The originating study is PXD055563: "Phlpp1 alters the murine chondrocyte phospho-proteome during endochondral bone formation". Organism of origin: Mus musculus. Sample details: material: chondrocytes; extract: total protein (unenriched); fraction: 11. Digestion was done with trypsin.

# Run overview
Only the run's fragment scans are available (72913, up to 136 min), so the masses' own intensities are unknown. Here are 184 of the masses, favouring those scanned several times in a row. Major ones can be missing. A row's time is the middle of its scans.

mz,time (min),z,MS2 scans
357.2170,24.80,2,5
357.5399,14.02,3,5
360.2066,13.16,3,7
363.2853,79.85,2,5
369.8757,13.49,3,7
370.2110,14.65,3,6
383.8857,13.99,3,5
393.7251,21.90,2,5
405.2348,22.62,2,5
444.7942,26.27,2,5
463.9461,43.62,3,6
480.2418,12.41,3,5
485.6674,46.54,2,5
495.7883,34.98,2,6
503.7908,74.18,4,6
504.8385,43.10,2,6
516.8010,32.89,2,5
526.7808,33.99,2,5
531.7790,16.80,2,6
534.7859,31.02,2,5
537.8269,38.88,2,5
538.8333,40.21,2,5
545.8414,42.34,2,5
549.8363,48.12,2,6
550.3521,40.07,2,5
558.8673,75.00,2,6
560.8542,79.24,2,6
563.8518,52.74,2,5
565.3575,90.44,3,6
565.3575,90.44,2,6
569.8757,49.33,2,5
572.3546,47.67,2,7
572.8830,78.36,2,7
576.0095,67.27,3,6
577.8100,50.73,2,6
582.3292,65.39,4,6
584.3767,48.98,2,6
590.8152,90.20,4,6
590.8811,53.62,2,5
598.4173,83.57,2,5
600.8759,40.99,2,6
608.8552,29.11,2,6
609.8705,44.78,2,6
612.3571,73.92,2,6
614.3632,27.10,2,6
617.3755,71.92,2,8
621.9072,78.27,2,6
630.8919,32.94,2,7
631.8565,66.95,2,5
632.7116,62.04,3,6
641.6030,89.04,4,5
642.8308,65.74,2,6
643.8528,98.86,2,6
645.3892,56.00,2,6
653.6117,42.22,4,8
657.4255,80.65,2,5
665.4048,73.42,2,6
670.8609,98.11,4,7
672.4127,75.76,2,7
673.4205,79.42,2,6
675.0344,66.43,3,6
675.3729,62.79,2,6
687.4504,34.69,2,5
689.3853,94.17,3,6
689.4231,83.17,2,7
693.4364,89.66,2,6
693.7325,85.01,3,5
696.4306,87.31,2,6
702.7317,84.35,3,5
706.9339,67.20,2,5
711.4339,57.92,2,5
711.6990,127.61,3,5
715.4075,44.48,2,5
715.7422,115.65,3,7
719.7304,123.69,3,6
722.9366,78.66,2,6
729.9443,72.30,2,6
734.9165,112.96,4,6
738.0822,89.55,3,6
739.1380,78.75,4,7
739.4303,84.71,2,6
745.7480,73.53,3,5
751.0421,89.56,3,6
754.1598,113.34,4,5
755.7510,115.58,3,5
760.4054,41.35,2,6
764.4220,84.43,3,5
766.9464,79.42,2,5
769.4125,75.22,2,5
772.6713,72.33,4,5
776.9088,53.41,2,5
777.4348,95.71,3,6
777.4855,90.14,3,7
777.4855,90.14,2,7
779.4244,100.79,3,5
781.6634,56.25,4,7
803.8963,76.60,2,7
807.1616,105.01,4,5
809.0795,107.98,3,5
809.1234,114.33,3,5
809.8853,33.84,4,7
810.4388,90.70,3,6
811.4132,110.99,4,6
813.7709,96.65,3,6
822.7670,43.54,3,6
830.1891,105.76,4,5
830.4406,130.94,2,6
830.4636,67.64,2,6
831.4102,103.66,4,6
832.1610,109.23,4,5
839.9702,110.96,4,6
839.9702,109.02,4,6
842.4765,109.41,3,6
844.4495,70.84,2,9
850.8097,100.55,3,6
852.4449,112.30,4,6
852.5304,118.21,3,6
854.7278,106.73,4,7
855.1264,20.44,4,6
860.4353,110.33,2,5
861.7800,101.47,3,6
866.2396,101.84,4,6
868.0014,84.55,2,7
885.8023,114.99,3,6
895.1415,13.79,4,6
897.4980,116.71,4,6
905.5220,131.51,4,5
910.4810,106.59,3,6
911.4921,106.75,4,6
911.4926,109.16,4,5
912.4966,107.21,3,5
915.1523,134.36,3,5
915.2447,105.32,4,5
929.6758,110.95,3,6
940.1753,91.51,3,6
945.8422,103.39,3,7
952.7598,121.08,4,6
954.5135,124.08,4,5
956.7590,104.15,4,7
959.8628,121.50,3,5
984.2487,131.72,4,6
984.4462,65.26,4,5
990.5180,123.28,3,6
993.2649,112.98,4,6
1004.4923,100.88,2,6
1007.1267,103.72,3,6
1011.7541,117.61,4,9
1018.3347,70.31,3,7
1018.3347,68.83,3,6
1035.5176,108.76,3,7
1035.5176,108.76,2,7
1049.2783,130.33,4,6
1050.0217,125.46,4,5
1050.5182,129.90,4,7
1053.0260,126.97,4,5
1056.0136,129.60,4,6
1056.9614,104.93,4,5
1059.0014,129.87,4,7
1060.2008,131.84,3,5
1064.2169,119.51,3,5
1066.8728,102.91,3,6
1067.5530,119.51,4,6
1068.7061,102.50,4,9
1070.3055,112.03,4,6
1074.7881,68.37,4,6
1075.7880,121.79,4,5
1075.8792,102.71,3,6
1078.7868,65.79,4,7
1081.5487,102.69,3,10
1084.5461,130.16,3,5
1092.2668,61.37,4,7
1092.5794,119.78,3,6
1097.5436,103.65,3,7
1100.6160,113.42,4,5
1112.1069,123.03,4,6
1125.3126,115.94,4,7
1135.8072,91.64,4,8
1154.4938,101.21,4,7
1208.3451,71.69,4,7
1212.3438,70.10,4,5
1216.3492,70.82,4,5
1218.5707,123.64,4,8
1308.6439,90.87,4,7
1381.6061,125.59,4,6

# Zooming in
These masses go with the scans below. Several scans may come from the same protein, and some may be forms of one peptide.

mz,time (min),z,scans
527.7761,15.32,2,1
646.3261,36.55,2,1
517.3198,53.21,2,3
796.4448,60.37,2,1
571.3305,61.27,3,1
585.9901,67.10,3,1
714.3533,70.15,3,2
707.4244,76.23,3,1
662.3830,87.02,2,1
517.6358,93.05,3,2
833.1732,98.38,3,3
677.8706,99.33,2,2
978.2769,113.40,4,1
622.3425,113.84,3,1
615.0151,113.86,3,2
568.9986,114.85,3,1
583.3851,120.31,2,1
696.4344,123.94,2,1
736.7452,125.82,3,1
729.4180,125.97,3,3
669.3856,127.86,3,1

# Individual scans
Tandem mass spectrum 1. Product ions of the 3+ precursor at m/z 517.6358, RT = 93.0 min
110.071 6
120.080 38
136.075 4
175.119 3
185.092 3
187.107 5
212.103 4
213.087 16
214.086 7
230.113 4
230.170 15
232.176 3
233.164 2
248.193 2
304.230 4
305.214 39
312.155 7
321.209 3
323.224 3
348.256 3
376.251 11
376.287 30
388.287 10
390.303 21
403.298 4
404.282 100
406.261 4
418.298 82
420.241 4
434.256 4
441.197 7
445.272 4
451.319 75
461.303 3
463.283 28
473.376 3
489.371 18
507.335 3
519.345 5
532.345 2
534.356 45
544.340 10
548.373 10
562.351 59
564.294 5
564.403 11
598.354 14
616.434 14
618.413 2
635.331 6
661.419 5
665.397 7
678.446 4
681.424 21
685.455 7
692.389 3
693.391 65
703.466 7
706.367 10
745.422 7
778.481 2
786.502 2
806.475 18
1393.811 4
Peptide matches:
#1 (+304.21)-ASVMLFM(+15.99)K(+304.21)	99%
Protein: Glutaredoxin-3 (Glrx3, Q9CQM9)
Identified fragments:
| m/z | ion |
|---|---|
| 451.319 | y1 |
| 598.354 | y2 |
| 745.422 | y3 |
| 376.251 | b1 |
| 463.283 | b2 |
| 562.351 | b3 |
| 693.391 | b4 |
| 806.475 | b5 |
| 681.424 | y3-CH4SO |
| 445.272 | b2-H2O |
| 544.340 | b3-H2O |
| 348.256 | a1 |
| 534.356 | a3 |
| 665.397 | a4 |
| 778.481 | a5 |
| 187.107 | internal-SV |
| 120.080 | F immonium |
| 305.214 | whole tag |

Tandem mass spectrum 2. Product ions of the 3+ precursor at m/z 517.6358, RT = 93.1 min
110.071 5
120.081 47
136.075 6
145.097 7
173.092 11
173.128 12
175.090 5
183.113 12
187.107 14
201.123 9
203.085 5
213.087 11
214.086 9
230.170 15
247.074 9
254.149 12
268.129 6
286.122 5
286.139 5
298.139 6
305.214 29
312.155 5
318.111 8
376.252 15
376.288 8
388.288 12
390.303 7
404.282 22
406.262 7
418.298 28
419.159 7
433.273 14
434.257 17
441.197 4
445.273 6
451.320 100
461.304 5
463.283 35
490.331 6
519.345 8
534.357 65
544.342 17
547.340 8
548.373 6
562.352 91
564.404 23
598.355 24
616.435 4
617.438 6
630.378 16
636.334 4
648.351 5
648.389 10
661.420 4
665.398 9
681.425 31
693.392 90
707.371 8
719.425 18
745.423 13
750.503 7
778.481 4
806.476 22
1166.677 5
Same precursor as scan 1 and at about the same time. Shared peaks include scan 1's b1, b2, b3, b4, b5, y1, y2 and y3.
Peptide matches:
#1 (+304.21)-ASVMLFM(+15.99)K(+304.21)	99%
Protein: Glutaredoxin-3 (Glrx3, Q9CQM9)
Identified fragments:
| m/z | ion |
|---|---|
| 451.320 | y1 |
| 598.355 | y2 |
| 745.423 | y3 |
| 376.252 | b1 |
| 463.283 | b2 |
| 562.352 | b3 |
| 693.392 | b4 |
| 806.476 | b5 |
| 681.425 | y3-CH4SO |
| 445.273 | b2-H2O |
| 544.342 | b3-H2O |
| 534.357 | a3 |
| 665.398 | a4 |
| 778.481 | a5 |
| 187.107 | internal-SV |
| 120.081 | F immonium |
| 305.214 | whole tag |

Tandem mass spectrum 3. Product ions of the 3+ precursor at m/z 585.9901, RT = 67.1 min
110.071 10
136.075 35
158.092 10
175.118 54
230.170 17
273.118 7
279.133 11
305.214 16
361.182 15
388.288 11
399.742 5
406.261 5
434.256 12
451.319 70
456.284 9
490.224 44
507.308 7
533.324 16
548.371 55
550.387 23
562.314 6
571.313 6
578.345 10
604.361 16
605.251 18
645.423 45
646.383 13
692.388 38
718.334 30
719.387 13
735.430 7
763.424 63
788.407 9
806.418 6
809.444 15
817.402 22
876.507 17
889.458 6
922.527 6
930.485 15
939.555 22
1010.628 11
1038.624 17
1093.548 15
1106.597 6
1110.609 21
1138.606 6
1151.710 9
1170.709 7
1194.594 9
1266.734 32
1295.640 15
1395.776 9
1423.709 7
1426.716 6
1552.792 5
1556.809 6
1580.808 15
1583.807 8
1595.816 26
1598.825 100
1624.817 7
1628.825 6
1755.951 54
Peptide matches:
#1 (+304.21)-RTTYLVLDEADR	99%
Protein: Probable ATP-dependent RNA helicase DDX5 (Ddx5, Q61656)
Identified fragments:
| m/z | ion |
|---|---|
| 175.118 | y1 |
| 361.182 | y3 |
| 490.224 | y4 |
| 605.251 | y5 |
| 718.334 | y6 |
| 817.402 | y7 |
| 930.485 | y8 |
| 1093.548 | y9 |
| 1194.594 | y10 |
| 1295.640 | y11 |
| 939.555 | b5 |
| 1038.624 | b6 |
| 1151.710 | b7 |
| 1266.734 | b8 |
| 1395.776 | b9 |
| 158.092 | y1-NH3 |
| 273.118 | y2-NH3 |
| 646.383 | b3-NH3 |
| 809.444 | b4-NH3 |
| 922.527 | b5-NH3 |
| 1010.628 | a6 |
| 1755.951 | prec |
| 136.075 | Y immonium |
| 305.214 | whole tag |

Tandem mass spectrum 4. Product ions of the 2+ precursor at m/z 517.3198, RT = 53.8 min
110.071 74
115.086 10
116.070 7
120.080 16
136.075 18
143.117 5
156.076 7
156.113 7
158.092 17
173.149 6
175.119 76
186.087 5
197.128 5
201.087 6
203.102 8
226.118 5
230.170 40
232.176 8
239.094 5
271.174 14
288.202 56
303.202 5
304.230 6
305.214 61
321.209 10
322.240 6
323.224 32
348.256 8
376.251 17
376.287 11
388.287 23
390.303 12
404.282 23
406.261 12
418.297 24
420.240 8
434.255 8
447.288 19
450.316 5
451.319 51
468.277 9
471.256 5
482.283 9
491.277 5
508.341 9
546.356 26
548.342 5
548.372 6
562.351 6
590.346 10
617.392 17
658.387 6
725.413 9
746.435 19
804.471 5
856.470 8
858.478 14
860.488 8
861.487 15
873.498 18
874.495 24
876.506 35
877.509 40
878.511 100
Peptide matches:
#1 (+304.21)-AAVAELR	98%
Protein: Threonylcarbamoyl-AMP synthase (Yrdc, Q3U5F4)
Identified fragments:
| m/z | ion |
|---|---|
| 175.119 | y1 |
| 288.202 | y2 |
| 658.387 | y6 |
| 376.251 | b1 |
| 447.288 | b2 |
| 546.356 | b3 |
| 617.392 | b4 |
| 746.435 | b5 |
| 158.092 | y1-NH3 |
| 271.174 | y2-NH3 |
| 471.256 | y4-NH3 |
| 348.256 | a1 |
| 305.214 | whole tag |

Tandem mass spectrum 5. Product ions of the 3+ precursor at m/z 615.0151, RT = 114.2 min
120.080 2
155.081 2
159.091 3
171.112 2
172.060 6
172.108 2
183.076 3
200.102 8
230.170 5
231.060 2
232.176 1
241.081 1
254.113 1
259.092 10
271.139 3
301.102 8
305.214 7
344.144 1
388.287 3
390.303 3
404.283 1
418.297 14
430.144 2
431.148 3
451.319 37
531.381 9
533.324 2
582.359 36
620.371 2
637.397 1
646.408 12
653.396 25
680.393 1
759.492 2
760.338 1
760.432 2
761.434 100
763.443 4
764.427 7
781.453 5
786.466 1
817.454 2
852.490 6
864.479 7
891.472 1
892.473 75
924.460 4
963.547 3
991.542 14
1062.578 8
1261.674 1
Peptide matches:
#1 (+304.21)-LIDDMVAQAMK(+304.21)	99%
Protein: Isocitrate dehydrogenase [NADP] cytoplasmic (Idh1, O88844)
Identified fragments:
| m/z | ion |
|---|---|
| 451.319 | y1 |
| 582.359 | y2 |
| 653.396 | y3 |
| 781.453 | y4 |
| 852.490 | y5 |
| 418.297 | b1 |
| 531.381 | b2 |
| 646.408 | b3 |
| 761.434 | b4 |
| 892.473 | b5 |
| 991.542 | b6 |
| 1062.578 | b7 |
| 1261.674 | b9 |
| 763.443 | y4-H2O |
| 764.427 | y4-NH3 |
| 390.303 | a1 |
| 864.479 | a5 |
| 963.547 | a6 |
| 171.112 | internal-VA |
| 172.108 | internal-AQ-CO |
| 200.102 | internal-AQ |
| 231.060 | internal-DD |
| 271.139 | internal-AQA |
| 344.144 | internal-IDD |
| 305.214 | whole tag |

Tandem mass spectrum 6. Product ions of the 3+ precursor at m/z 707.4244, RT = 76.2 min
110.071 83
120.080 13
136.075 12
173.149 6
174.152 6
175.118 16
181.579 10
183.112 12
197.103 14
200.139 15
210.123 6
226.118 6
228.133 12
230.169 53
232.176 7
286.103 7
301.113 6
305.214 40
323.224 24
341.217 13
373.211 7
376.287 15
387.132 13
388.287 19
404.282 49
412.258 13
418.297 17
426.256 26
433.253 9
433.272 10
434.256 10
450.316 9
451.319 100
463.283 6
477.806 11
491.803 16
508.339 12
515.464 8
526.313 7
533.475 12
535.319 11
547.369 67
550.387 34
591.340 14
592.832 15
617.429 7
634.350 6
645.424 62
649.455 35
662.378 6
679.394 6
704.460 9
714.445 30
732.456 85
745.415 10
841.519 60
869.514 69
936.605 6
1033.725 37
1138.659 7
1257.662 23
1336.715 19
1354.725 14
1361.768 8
Peptide matches:
#1 (+304.21)-VLQSHISDTSVVVK(+304.21)	99%
Identified fragments:
| m/z | ion |
|---|---|
| 451.319 | y1 |
| 550.387 | y2 |
| 649.455 | y3 |
| 936.605 | y6 |
| 526.313 | y7 2+ |
| 1138.659 | y8 |
| 404.282 | b1 |
| 645.424 | b3 |
| 732.456 | b4 |
| 869.514 | b5 |
| 491.803 | b6 2+ |
| 535.319 | b7 2+ |
| 592.832 | b8 2+ |
| 714.445 | b4-H2O |
| 426.256 | b5-H2O 2+ |
| 634.350 | b9-H2O 2+ |
| 1354.725 | b10-H2O |
| 376.287 | a1 |
| 617.429 | a3 |
| 704.460 | a4 |
| 841.519 | a5 |
| 110.071 | H immonium |
| 305.214 | whole tag |

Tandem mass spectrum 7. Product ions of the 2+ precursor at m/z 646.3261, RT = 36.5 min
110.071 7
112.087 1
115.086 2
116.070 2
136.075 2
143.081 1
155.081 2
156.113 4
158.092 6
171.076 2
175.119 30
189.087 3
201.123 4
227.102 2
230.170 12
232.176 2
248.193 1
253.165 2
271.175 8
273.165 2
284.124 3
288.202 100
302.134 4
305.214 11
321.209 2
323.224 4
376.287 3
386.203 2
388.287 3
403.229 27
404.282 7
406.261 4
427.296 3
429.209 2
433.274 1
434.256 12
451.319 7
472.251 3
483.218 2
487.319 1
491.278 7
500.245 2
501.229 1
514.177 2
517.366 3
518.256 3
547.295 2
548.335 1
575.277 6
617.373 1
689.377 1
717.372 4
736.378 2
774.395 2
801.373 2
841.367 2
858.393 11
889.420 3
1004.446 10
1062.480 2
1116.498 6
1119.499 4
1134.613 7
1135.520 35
Peptide matches:
#1 (+304.21)-EGPEGN(+0.98)DIR	99%
Protein: AMP deaminase 2 (Ampd2, Q9DBT5) (or a close relative)
Identified fragments:
| m/z | ion |
|---|---|
| 175.119 | y1 |
| 288.202 | y2 |
| 403.229 | y3 |
| 518.256 | y4 |
| 575.277 | y5 |
| 801.373 | y7 |
| 858.393 | y8 |
| 434.256 | b1 |
| 491.278 | b2 |
| 717.372 | b4 |
| 774.395 | b5 |
| 889.420 | b6 |
| 1004.446 | b7 |
| 158.092 | y1-NH3 |
| 271.175 | y2-NH3 |
| 386.203 | y3-NH3 |
| 500.245 | y4-H2O |
| 501.229 | y4-NH3 |
| 841.367 | y8-NH3 |
| 406.261 | a1 |
| 689.377 | a4 |
| 155.081 | internal-GP |
| 227.102 | internal-PE |
| 284.124 | internal-GPE |
| 514.177 | internal-PEGN(+0.98)D |
| 112.087 | R-NH3 immonium |
| 305.214 | whole tag |

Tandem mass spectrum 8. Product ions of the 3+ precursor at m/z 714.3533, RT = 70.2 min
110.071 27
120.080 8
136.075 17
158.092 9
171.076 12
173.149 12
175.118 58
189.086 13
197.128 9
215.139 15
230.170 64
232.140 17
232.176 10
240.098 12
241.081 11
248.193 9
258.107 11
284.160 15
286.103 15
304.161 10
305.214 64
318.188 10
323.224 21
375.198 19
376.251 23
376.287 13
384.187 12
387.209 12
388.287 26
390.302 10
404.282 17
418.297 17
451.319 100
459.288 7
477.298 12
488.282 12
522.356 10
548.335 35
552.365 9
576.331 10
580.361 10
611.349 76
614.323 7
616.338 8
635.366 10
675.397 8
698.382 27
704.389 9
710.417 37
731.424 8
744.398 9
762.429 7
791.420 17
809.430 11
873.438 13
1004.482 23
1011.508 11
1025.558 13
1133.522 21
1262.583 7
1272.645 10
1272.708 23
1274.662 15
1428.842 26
Peptide matches:
#1 (+304.21)-ATASSSAQEMEQQLAER	99%
Protein: COP9 signalosome complex subunit 7b (Cops7b, Q8BV13)
Identified fragments:
| m/z | ion |
|---|---|
| 175.118 | y1 |
| 304.161 | y2 |
| 375.198 | y3 |
| 488.282 | y4 |
| 616.338 | y5 |
| 744.398 | y6 |
| 873.438 | y7 |
| 1004.482 | y8 |
| 1133.522 | y9 |
| 376.251 | b1 |
| 477.298 | b2 |
| 548.335 | b3 |
| 635.366 | b4 |
| 809.430 | b6 |
| 158.092 | y1-NH3 |
| 459.288 | b2-H2O |
| 704.389 | b5-H2O |
| 791.420 | b6-H2O |
| 305.214 | whole tag |
Probably mixed in: (+304.21)-LPTDSPIPER (2+), giving y5 611.349, y6 698.382, b4 731.424, y9 1011.508

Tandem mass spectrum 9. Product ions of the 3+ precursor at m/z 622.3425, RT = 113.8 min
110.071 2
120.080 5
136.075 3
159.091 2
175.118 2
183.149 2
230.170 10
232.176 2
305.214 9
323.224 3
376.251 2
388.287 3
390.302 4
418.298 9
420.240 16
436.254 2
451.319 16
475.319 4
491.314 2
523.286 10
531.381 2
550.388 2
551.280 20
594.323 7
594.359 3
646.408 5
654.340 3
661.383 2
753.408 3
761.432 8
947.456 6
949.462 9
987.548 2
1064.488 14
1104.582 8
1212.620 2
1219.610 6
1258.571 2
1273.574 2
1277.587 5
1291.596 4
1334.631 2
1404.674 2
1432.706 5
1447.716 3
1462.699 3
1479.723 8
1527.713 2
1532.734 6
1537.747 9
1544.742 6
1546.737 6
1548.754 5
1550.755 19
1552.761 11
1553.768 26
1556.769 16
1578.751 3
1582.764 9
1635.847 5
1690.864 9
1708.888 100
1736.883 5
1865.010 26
Peptide matches: no confident match

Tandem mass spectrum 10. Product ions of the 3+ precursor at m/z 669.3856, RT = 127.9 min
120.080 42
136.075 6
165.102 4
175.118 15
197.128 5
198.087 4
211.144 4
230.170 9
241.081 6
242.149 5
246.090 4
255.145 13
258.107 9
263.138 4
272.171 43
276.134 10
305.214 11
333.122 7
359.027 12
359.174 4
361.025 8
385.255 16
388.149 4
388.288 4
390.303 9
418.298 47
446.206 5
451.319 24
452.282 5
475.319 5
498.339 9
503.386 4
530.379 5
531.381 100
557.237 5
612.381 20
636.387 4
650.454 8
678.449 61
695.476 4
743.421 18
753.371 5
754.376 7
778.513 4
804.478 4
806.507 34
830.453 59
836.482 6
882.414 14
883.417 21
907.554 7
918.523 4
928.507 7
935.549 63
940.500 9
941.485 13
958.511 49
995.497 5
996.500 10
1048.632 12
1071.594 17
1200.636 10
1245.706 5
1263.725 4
Peptide matches:
#1 (+304.21)-LLFQELQSMNIIPR	99%
Protein: DNA-directed RNA polymerase III subunit RPC2 (Polr3b, P59470)
Identified fragments:
| m/z | ion |
|---|---|
| 175.118 | y1 |
| 272.171 | y2 |
| 385.255 | y3 |
| 498.339 | y4 |
| 612.381 | y5 |
| 743.421 | y6 |
| 830.453 | y7 |
| 958.511 | y8 |
| 1071.594 | y9 |
| 1200.636 | y10 |
| 418.298 | b1 |
| 531.381 | b2 |
| 678.449 | b3 |
| 806.507 | b4 |
| 935.549 | b5 |
| 1048.632 | b6 |
| 1263.725 | b8 |
| 255.145 | y2-NH3 |
| 940.500 | y8-H2O |
| 941.485 | y8-NH3 |
| 918.523 | b5-NH3 |
| 1245.706 | b8-H2O |
| 390.303 | a1 |
| 503.386 | a2 |
| 650.454 | a3 |
| 778.513 | a4 |
| 907.554 | a5 |
| 211.144 | internal-IP |
| 242.149 | internal-LQ |
| 246.090 | internal-MN |
| 258.107 | internal-QE |
| 276.134 | internal-FQ |
| 333.122 | internal-SMN |
| 359.174 | internal-MNI |
| 446.206 | internal-SMNI |
| 120.080 | F immonium |
| 305.214 | whole tag |

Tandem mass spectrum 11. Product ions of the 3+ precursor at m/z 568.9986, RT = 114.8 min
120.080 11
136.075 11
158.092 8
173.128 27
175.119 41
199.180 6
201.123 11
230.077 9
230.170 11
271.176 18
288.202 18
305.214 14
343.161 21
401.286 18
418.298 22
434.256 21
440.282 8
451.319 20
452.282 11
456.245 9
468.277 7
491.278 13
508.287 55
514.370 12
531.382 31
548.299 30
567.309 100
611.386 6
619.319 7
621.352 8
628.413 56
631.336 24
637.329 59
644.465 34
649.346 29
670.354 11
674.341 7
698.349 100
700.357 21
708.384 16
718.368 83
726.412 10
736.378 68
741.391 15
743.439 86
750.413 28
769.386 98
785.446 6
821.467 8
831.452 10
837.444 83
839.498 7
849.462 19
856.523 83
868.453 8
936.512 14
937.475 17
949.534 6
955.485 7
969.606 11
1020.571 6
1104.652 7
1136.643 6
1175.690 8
Peptide matches:
#1 (+304.21)-EGGTSILDNLLLR	99%
Protein: Atrial natriuretic peptide receptor 2 (Npr2, Q6VVW5)
Identified fragments:
| m/z | ion |
|---|---|
| 175.119 | y1 |
| 288.202 | y2 |
| 401.286 | y3 |
| 514.370 | y4 |
| 628.413 | y5 |
| 743.439 | y6 |
| 856.523 | y7 |
| 969.606 | y8 |
| 434.256 | b1 |
| 491.278 | b2 |
| 548.299 | b3 |
| 649.346 | b4 |
| 736.378 | b5 |
| 849.462 | b6 |
| 158.092 | y1-NH3 |
| 271.176 | y2-NH3 |
| 611.386 | y5-NH3 |
| 726.412 | y6-NH3 |
| 839.498 | y7-NH3 |
| 631.336 | b4-H2O |
| 718.368 | b5-H2O |
| 831.452 | b6-H2O |
| 621.352 | a4 |
| 708.384 | a5 |
| 821.467 | a6 |
| 173.128 | internal-SI-CO |
| 201.123 | internal-SI |
| 230.077 | internal-DN |
| 343.161 | internal-LDN |
| 456.245 | internal-ILDN |
| 305.214 | whole tag |

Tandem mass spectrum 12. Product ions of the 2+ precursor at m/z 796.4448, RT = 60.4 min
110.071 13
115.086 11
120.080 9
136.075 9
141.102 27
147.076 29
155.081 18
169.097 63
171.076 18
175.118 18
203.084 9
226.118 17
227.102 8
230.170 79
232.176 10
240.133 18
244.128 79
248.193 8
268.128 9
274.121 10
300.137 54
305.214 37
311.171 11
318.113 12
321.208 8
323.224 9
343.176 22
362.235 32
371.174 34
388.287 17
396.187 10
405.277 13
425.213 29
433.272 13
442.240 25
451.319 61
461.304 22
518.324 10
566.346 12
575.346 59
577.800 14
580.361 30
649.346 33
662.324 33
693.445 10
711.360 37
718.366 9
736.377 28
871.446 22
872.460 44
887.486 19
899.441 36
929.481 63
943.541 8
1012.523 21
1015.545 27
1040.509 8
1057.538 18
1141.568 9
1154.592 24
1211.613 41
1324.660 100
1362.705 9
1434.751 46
Peptide matches:
#1 (+304.21)-GATDSYIEK(+304.21)	99%
Protein: DNA-directed RNA polymerase III subunit RPC2 (Polr3b, P59470)
Identified fragments:
| m/z | ion |
|---|---|
| 451.319 | y1 |
| 580.361 | y2 |
| 693.445 | y3 |
| 943.541 | y5 |
| 362.235 | b1 |
| 433.272 | b2 |
| 649.346 | b4 |
| 736.377 | b5 |
| 899.441 | b6 |
| 1012.523 | b7 |
| 1141.568 | b8 |
| 718.366 | b5-H2O |
| 405.277 | a2 |
| 871.446 | a6 |
| 136.075 | Y immonium |
| 305.214 | whole tag |

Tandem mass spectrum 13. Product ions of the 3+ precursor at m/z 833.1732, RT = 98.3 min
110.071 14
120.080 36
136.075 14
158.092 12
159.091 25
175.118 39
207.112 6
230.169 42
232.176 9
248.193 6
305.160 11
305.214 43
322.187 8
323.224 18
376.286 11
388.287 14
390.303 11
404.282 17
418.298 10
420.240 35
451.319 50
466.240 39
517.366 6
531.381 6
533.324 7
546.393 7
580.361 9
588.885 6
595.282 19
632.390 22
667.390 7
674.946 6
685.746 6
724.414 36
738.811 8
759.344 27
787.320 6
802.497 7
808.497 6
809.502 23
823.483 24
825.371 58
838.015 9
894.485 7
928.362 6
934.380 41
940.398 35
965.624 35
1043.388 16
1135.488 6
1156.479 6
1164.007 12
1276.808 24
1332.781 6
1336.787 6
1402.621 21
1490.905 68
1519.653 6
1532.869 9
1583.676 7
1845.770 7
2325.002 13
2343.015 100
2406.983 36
Peptide matches:
#1 (+304.21)-DLK(+304.21)PLTVDLAVGSEK(+304.21)	99%
Protein: Nik-related protein kinase (Nrk, Q9R0G8)
Identified fragments:
| m/z | ion |
|---|---|
| 451.319 | y1 |
| 580.361 | y2 |
| 667.390 | y3 |
| 724.414 | y4 |
| 823.483 | y5 |
| 1532.869 | y12 |
| 420.240 | b1 |
| 533.324 | b2 |
| 965.624 | b3 |
| 1276.808 | b6 |
| 1490.905 | b8 |
| 802.497 | b9 2+ |
| 838.015 | b10 2+ |
| 305.214 | whole tag |

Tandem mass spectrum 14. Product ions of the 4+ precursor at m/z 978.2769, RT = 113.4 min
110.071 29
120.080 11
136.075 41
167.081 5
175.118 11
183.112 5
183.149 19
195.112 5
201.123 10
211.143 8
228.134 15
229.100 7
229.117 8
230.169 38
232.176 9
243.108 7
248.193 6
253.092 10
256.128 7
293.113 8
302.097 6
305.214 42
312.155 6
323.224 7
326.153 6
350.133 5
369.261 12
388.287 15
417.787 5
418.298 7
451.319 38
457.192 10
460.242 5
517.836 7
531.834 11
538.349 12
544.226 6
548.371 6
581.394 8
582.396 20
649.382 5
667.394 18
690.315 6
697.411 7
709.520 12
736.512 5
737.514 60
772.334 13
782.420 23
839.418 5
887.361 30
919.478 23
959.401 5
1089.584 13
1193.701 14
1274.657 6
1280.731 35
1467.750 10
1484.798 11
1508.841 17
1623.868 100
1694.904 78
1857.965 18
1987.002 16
Peptide matches:
#1 (+304.21)-K(+304.21)PPMMSIDDAYEVLNLPIGQGLHDESK(+304.21)	99%
Protein: DnaJ heat shock protein family (Hsp40) member C13 (Dnajc13, D4AFX7)
Identified fragments:
| m/z | ion |
|---|---|
| 451.319 | y1 |
| 538.349 | y2 |
| 667.394 | y3 |
| 782.420 | y4 |
| 919.478 | y5 |
| 460.242 | y5 2+ |
| 1089.584 | y7 |
| 1274.657 | y9 |
| 1484.798 | y11 |
| 737.514 | b1 |
| 369.261 | b1 2+ |
| 417.787 | b2 2+ |
| 531.834 | b4 2+ |
| 1193.701 | b5 |
| 1280.731 | b6 |
| 697.411 | b7 2+ |
| 1508.841 | b8 |
| 1623.868 | b9 |
| 1694.904 | b10 |
| 1857.965 | b11 |
| 1987.002 | b12 |
| 649.382 | y3-H2O |
| 709.520 | a1 |
| 183.112 | internal-SI-H2O |
| 183.149 | internal-LP-CO |
| 195.112 | internal-PP |
| 201.123 | internal-SI |
| 211.143 | internal-LP |
| 228.134 | internal-LN |
| 229.100 | internal-PM |
| 229.117 | internal-ID |
| 243.108 | internal-GQG |
| 253.092 | internal-HD |
| 293.113 | internal-YE |
| 302.097 | internal-DDA |
| 326.153 | internal-PPM |
| 350.133 | internal-DAY |
| 457.192 | internal-PPMM |
| 544.226 | internal-PPMMS |
| 110.071 | H immonium |
| 136.075 | Y immonium |
| 305.214 | whole tag |

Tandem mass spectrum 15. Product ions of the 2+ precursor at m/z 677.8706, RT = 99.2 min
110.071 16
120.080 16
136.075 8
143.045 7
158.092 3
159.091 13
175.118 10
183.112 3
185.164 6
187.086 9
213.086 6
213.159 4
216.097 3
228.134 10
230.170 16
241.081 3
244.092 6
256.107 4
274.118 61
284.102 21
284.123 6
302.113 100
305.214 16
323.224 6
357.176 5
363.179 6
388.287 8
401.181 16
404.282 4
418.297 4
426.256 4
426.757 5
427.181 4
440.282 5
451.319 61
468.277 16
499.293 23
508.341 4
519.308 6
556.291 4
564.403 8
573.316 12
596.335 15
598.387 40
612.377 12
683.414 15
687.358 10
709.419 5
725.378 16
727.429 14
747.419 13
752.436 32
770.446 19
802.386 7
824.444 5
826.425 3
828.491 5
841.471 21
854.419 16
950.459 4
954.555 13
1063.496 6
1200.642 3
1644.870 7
Peptide matches:
#1 DWVLNEFK(+304.21)	99%
Protein: Probable ATP-dependent RNA helicase DDX5 (Ddx5, Q61656)
Identified fragments:
| m/z | ion |
|---|---|
| 451.319 | y1 |
| 598.387 | y2 |
| 727.429 | y3 |
| 841.471 | y4 |
| 954.555 | y5 |
| 302.113 | b2 |
| 401.181 | b3 |
| 709.419 | y3-H2O |
| 824.444 | y4-NH3 |
| 284.102 | b2-H2O |
| 274.118 | a2 |
| 185.164 | internal-VL-CO |
| 213.159 | internal-VL |
| 216.097 | internal-NE-CO |
| 228.134 | internal-LN |
| 244.092 | internal-NE |
| 357.176 | internal-LNE |
| 120.080 | F immonium |
| 159.091 | W immonium |
| 305.214 | whole tag |

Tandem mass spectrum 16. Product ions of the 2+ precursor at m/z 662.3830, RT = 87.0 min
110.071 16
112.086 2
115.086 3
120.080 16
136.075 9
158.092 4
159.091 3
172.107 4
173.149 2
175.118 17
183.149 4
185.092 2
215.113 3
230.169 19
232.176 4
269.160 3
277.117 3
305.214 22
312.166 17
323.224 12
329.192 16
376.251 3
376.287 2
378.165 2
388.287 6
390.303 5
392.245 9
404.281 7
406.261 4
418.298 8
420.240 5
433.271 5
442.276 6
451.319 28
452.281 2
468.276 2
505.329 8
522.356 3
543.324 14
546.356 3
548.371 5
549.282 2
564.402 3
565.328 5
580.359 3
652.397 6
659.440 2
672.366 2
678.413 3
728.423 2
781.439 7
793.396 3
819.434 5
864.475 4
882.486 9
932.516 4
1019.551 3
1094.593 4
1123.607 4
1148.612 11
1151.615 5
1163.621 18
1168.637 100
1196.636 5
Peptide matches:
#1 (+304.21)-SLFETLPGR	99%
Protein: Integrator complex subunit 10 (Ints10, Q8K2A7)
Identified fragments:
| m/z | ion |
|---|---|
| 175.118 | y1 |
| 329.192 | y3 |
| 442.276 | y4 |
| 543.324 | y5 |
| 672.366 | y6 |
| 819.434 | y7 |
| 932.516 | y8 |
| 392.245 | b1 |
| 505.329 | b2 |
| 652.397 | b3 |
| 781.439 | b4 |
| 882.486 | b5 |
| 158.092 | y1-NH3 |
| 215.113 | y2-NH3 |
| 312.166 | y3-NH3 |
| 864.475 | b5-H2O |
| 378.165 | internal-FET |
| 112.086 | R-NH3 immonium |
| 120.080 | F immonium |
| 305.214 | whole tag |

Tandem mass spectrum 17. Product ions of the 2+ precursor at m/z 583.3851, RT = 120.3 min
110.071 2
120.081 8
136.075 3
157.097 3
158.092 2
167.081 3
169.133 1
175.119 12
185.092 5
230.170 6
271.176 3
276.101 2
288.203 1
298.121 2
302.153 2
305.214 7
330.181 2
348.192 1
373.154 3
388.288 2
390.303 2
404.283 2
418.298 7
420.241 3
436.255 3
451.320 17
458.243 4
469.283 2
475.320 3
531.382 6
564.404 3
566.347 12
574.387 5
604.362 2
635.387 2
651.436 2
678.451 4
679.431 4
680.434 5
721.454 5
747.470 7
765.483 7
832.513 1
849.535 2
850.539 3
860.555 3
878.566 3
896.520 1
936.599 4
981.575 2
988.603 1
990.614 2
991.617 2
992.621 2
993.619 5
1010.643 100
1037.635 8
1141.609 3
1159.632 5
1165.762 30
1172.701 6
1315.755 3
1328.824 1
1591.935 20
Peptide matches:
#1 (+304.21)-LIFSLLR	70%
#2 (+304.21)-ILFSLLR	25%
Protein: DnaJ heat shock protein family (Hsp40) member C13 (Dnajc13, D4AFX7)
Identified fragments (top candidate):
| m/z | ion |
|---|---|
| 175.119 | y1 |
| 288.203 | y2 |
| 635.387 | y5 |
| 418.298 | b1 |
| 531.382 | b2 |
| 678.451 | b3 |
| 765.483 | b4 |
| 878.566 | b5 |
| 158.092 | y1-NH3 |
| 271.176 | y2-NH3 |
| 747.470 | b4-H2O |
| 860.555 | b5-H2O |
| 390.303 | a1 |
| 1165.762 | prec |
| 120.081 | F immonium |
| 305.214 | whole tag |

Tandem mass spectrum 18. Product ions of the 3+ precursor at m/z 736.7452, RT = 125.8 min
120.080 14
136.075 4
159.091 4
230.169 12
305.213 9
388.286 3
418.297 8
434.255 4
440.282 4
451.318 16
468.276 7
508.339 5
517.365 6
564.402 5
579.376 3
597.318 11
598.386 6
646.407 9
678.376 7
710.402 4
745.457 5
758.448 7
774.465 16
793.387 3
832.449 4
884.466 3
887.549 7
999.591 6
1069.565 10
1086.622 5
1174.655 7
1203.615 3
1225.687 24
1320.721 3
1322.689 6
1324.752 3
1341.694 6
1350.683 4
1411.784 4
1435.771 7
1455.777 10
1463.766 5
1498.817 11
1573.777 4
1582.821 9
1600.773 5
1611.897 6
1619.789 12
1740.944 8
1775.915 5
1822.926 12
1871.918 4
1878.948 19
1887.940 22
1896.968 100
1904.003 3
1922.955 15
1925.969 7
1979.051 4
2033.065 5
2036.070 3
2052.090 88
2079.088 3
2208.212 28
Peptide matches: no confident match

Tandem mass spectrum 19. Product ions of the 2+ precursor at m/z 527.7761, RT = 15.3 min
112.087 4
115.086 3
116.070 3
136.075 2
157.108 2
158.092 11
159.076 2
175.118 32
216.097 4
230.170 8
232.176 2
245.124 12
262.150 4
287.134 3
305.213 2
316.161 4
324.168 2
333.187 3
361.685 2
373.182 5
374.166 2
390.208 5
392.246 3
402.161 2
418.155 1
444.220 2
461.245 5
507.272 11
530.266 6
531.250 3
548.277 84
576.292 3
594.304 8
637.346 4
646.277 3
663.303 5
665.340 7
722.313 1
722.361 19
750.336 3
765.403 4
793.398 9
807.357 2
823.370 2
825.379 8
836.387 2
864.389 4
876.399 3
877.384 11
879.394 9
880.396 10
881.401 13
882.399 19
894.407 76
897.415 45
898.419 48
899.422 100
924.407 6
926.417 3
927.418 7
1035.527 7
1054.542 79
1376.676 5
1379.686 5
Peptide matches:
#1 (+304.21)-SDSAGASR	99%
Protein: Serine/threonine-protein phosphatase 4 regulatory subunit 2 (Ppp4r2, Q0VGB7)
Identified fragments:
| m/z | ion |
|---|---|
| 175.118 | y1 |
| 262.150 | y2 |
| 333.187 | y3 |
| 390.208 | y4 |
| 461.245 | y5 |
| 548.277 | y6 |
| 663.303 | y7 |
| 392.246 | b1 |
| 507.272 | b2 |
| 594.304 | b3 |
| 665.340 | b4 |
| 722.361 | b5 |
| 793.398 | b6 |
| 157.108 | y1-H2O |
| 158.092 | y1-NH3 |
| 245.124 | y2-NH3 |
| 316.161 | y3-NH3 |
| 373.182 | y4-NH3 |
| 444.220 | y5-NH3 |
| 530.266 | y6-H2O |
| 531.250 | y6-NH3 |
| 646.277 | y7-NH3 |
| 576.292 | b3-H2O |
| 637.346 | a4 |
| 765.403 | a6 |
| 1054.542 | prec |
| 216.097 | internal-SAG |
| 287.134 | internal-SAGA |
| 112.087 | R-NH3 immonium |
| 305.213 | whole tag |

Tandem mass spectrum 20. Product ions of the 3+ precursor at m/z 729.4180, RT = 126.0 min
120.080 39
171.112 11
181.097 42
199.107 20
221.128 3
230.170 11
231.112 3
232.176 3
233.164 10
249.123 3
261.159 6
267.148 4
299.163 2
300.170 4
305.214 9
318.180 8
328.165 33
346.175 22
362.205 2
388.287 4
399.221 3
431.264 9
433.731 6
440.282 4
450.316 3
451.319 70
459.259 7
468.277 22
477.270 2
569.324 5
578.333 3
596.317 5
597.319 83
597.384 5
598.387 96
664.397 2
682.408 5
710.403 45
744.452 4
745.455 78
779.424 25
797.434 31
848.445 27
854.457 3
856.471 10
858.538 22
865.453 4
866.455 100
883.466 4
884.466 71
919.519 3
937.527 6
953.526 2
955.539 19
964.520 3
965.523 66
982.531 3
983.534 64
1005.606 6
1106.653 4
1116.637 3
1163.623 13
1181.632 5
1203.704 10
Peptide matches:
#1 (+304.21)-YEISSVPTFLFFK(+304.21)	99%
Protein: Glutaredoxin-3 (Glrx3, Q9CQM9)
Identified fragments:
| m/z | ion |
|---|---|
| 451.319 | y1 |
| 598.387 | y2 |
| 745.455 | y3 |
| 858.538 | y4 |
| 1005.606 | y5 |
| 1106.653 | y6 |
| 1203.704 | y7 |
| 468.277 | b1 |
| 597.319 | b2 |
| 710.403 | b3 |
| 797.434 | b4 |
| 884.466 | b5 |
| 983.534 | b6 |
| 1181.632 | b8 |
| 779.424 | b4-H2O |
| 866.455 | b5-H2O |
| 965.523 | b6-H2O |
| 1163.623 | b8-H2O |
| 440.282 | a1 |
| 569.324 | a2 |
| 682.408 | a3 |
| 856.471 | a5 |
| 955.539 | a6 |
| 171.112 | internal-PT-CO |
| 181.097 | internal-PT-H2O |
| 199.107 | internal-PT |
| 221.128 | internal-TF-CO |
| 231.112 | internal-TF-H2O |
| 233.164 | internal-FL-CO |
| 249.123 | internal-TF |
| 261.159 | internal-FL |
| 328.165 | internal-PTF-H2O |
| 346.175 | internal-PTF |
| 362.205 | internal-TFL |
| 459.259 | internal-PTFL |
| 120.080 | F immonium |
| 305.214 | whole tag |

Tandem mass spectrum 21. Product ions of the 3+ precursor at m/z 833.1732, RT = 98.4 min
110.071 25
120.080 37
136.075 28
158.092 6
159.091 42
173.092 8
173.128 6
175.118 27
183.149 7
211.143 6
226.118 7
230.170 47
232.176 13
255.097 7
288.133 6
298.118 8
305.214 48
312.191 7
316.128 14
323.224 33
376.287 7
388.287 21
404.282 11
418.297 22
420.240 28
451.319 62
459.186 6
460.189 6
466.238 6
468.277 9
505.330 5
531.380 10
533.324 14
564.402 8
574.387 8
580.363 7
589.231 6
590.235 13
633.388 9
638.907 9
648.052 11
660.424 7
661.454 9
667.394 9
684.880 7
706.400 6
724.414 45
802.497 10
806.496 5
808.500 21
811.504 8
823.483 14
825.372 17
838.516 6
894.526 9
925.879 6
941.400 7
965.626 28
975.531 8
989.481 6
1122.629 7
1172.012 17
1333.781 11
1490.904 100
The same precursor as scan 13 and at about the same time. Recurring here: scan 13's b3, b8, b9 2+, y1, y2, y3, y4 and y5.
Peptide matches:
#1 (+304.21)-DLK(+304.21)PLTVDLAVGSEK(+304.21)	99%
Protein: Nik-related protein kinase (Nrk, Q9R0G8)
Identified fragments:
| m/z | ion |
|---|---|
| 451.319 | y1 |
| 580.363 | y2 |
| 667.394 | y3 |
| 724.414 | y4 |
| 823.483 | y5 |
| 894.526 | y6 |
| 1122.629 | y8 |
| 420.240 | b1 |
| 533.324 | b2 |
| 965.626 | b3 |
| 638.907 | b6 2+ |
| 1490.904 | b8 |
| 802.497 | b9 2+ |
| 706.400 | y4-H2O |
| 505.330 | a2 |
| 312.191 | internal-PLT |
| 305.214 | whole tag |

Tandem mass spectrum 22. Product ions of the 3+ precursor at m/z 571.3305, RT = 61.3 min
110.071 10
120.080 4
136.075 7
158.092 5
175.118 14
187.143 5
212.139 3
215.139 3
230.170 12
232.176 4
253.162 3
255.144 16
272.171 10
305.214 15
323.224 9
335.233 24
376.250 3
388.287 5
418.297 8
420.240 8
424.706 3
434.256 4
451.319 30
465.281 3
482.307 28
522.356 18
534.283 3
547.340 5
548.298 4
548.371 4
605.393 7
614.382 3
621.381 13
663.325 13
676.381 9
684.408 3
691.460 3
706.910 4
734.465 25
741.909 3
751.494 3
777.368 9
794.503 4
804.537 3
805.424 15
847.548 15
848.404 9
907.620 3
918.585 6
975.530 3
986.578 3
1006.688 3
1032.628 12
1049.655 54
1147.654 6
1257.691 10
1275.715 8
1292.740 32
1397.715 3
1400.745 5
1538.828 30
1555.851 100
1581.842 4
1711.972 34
Peptide matches:
#1 (+304.21)-DQDNAIIRPLPR	99%
Protein: DnaJ heat shock protein family (Hsp40) member C13 (Dnajc13, D4AFX7)
Identified fragments:
| m/z | ion |
|---|---|
| 175.118 | y1 |
| 272.171 | y2 |
| 482.307 | y4 |
| 751.494 | y6 |
| 376.250 | y6 2+ |
| 1049.655 | y9 |
| 1292.740 | y11 |
| 420.240 | b1 |
| 548.298 | b2 |
| 663.325 | b3 |
| 777.368 | b4 |
| 848.404 | b5 |
| 158.092 | y1-NH3 |
| 255.144 | y2-NH3 |
| 465.281 | y4-NH3 |
| 621.381 | y5-NH3 |
| 734.465 | y6-NH3 |
| 847.548 | y7-NH3 |
| 918.585 | y8-NH3 |
| 1032.628 | y9-NH3 |
| 1147.654 | y10-NH3 |
| 1275.715 | y11-NH3 |
| 1711.972 | prec |
| 305.214 | whole tag |

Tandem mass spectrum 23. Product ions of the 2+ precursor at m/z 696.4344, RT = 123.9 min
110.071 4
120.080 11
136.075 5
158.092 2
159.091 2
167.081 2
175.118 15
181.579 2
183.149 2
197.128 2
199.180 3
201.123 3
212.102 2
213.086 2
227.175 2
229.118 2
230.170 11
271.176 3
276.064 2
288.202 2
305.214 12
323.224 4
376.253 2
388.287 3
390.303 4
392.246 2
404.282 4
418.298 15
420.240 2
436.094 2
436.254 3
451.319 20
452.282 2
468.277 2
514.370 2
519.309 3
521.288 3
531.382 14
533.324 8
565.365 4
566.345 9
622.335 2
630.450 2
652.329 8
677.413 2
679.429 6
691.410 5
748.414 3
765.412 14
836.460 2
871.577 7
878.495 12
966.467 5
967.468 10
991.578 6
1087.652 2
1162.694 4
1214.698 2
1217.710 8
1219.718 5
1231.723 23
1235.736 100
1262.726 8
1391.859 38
Peptide matches:
#1 (+304.21)-SEMLLLLLR	99%
Protein: Integrator complex subunit 10 (Ints10, Q8K2A7)
Identified fragments:
| m/z | ion |
|---|---|
| 175.118 | y1 |
| 288.202 | y2 |
| 514.370 | y4 |
| 871.577 | y7 |
| 392.246 | b1 |
| 521.288 | b2 |
| 652.329 | b3 |
| 765.412 | b4 |
| 878.495 | b5 |
| 991.578 | b6 |
| 158.092 | y1-NH3 |
| 271.176 | y2-NH3 |
| 1391.859 | prec |
| 305.214 | whole tag |

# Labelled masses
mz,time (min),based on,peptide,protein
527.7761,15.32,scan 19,(+304.21)-SDSAGASR,Ppp4r2
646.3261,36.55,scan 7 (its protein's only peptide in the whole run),(+304.21)-EGPEGN(+0.98)DIR,Ampd2 (or a close relative) (rests on one peptide)
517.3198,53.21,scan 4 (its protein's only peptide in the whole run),(+304.21)-AAVAELR,Yrdc (rests on one peptide)
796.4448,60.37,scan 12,(+304.21)-GATDSYIEK(+304.21),Polr3b
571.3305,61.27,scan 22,(+304.21)-DQDNAIIRPLPR,Dnajc13
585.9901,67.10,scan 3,(+304.21)-RTTYLVLDEADR,Ddx5
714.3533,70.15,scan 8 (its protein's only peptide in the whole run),(+304.21)-ATASSSAQEMEQQLAER,Cops7b (rests on one peptide)
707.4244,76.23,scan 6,(+304.21)-VLQSHISDTSVVVK(+304.21),-
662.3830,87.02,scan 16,(+304.21)-SLFETLPGR,Ints10
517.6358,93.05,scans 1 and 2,(+304.21)-ASVMLFM(+15.99)K(+304.21),Glrx3
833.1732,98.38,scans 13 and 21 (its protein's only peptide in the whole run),(+304.21)-DLK(+304.21)PLTVDLAVGSEK(+304.21),Nrk (rests on one peptide)
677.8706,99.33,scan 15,DWVLNEFK(+304.21),Ddx5
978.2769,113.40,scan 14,(+304.21)-K(+304.21)PPMMSIDDAYEVLNLPIGQGLHDESK(+304.21),Dnajc13
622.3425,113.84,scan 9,unknown,-
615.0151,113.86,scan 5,(+304.21)-LIDDMVAQAMK(+304.21),Idh1
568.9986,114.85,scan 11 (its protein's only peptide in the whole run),(+304.21)-EGGTSILDNLLLR,Npr2 (rests on one peptide)
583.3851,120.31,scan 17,(+304.21)-LIFSLLR (I or L uncertain),Dnajc13
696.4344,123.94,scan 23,(+304.21)-SEMLLLLLR,Ints10
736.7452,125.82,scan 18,unknown,-
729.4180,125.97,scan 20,(+304.21)-YEISSVPTFLFFK(+304.21),Glrx3
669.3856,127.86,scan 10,(+304.21)-LLFQELQSMNIIPR,Polr3b

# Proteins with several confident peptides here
- Scans 1, 2 and 20: 2 peptides of Glutaredoxin-3 (Glrx3, Q9CQM9). These scans cover residues 82-94 and 248-255 of its 337 residues.
- Scans 3 and 15: 2 peptides of Probable ATP-dependent RNA helicase DDX5 (Ddx5, Q61656). These scans cover residues 241-252 and 381-388 of its 614 residues.
- Scans 10 and 12: 2 peptides of DNA-directed RNA polymerase III subunit RPC2 (Polr3b, P59470). These scans cover residues 860-868 and 1112-1125 of its 1133 residues.
- Scans 14, 17 and 22: 3 peptides of DnaJ heat shock protein family (Hsp40) member C13 (Dnajc13, D4AFX7). These scans cover residues 1067-1078, 1298-1324 and 1781-1787 of its 2248 residues.
- Scans 16 and 23: 2 peptides of Integrator complex subunit 10 (Ints10, Q8K2A7). These scans cover residues 101-109 and 129-137 of its 710 residues.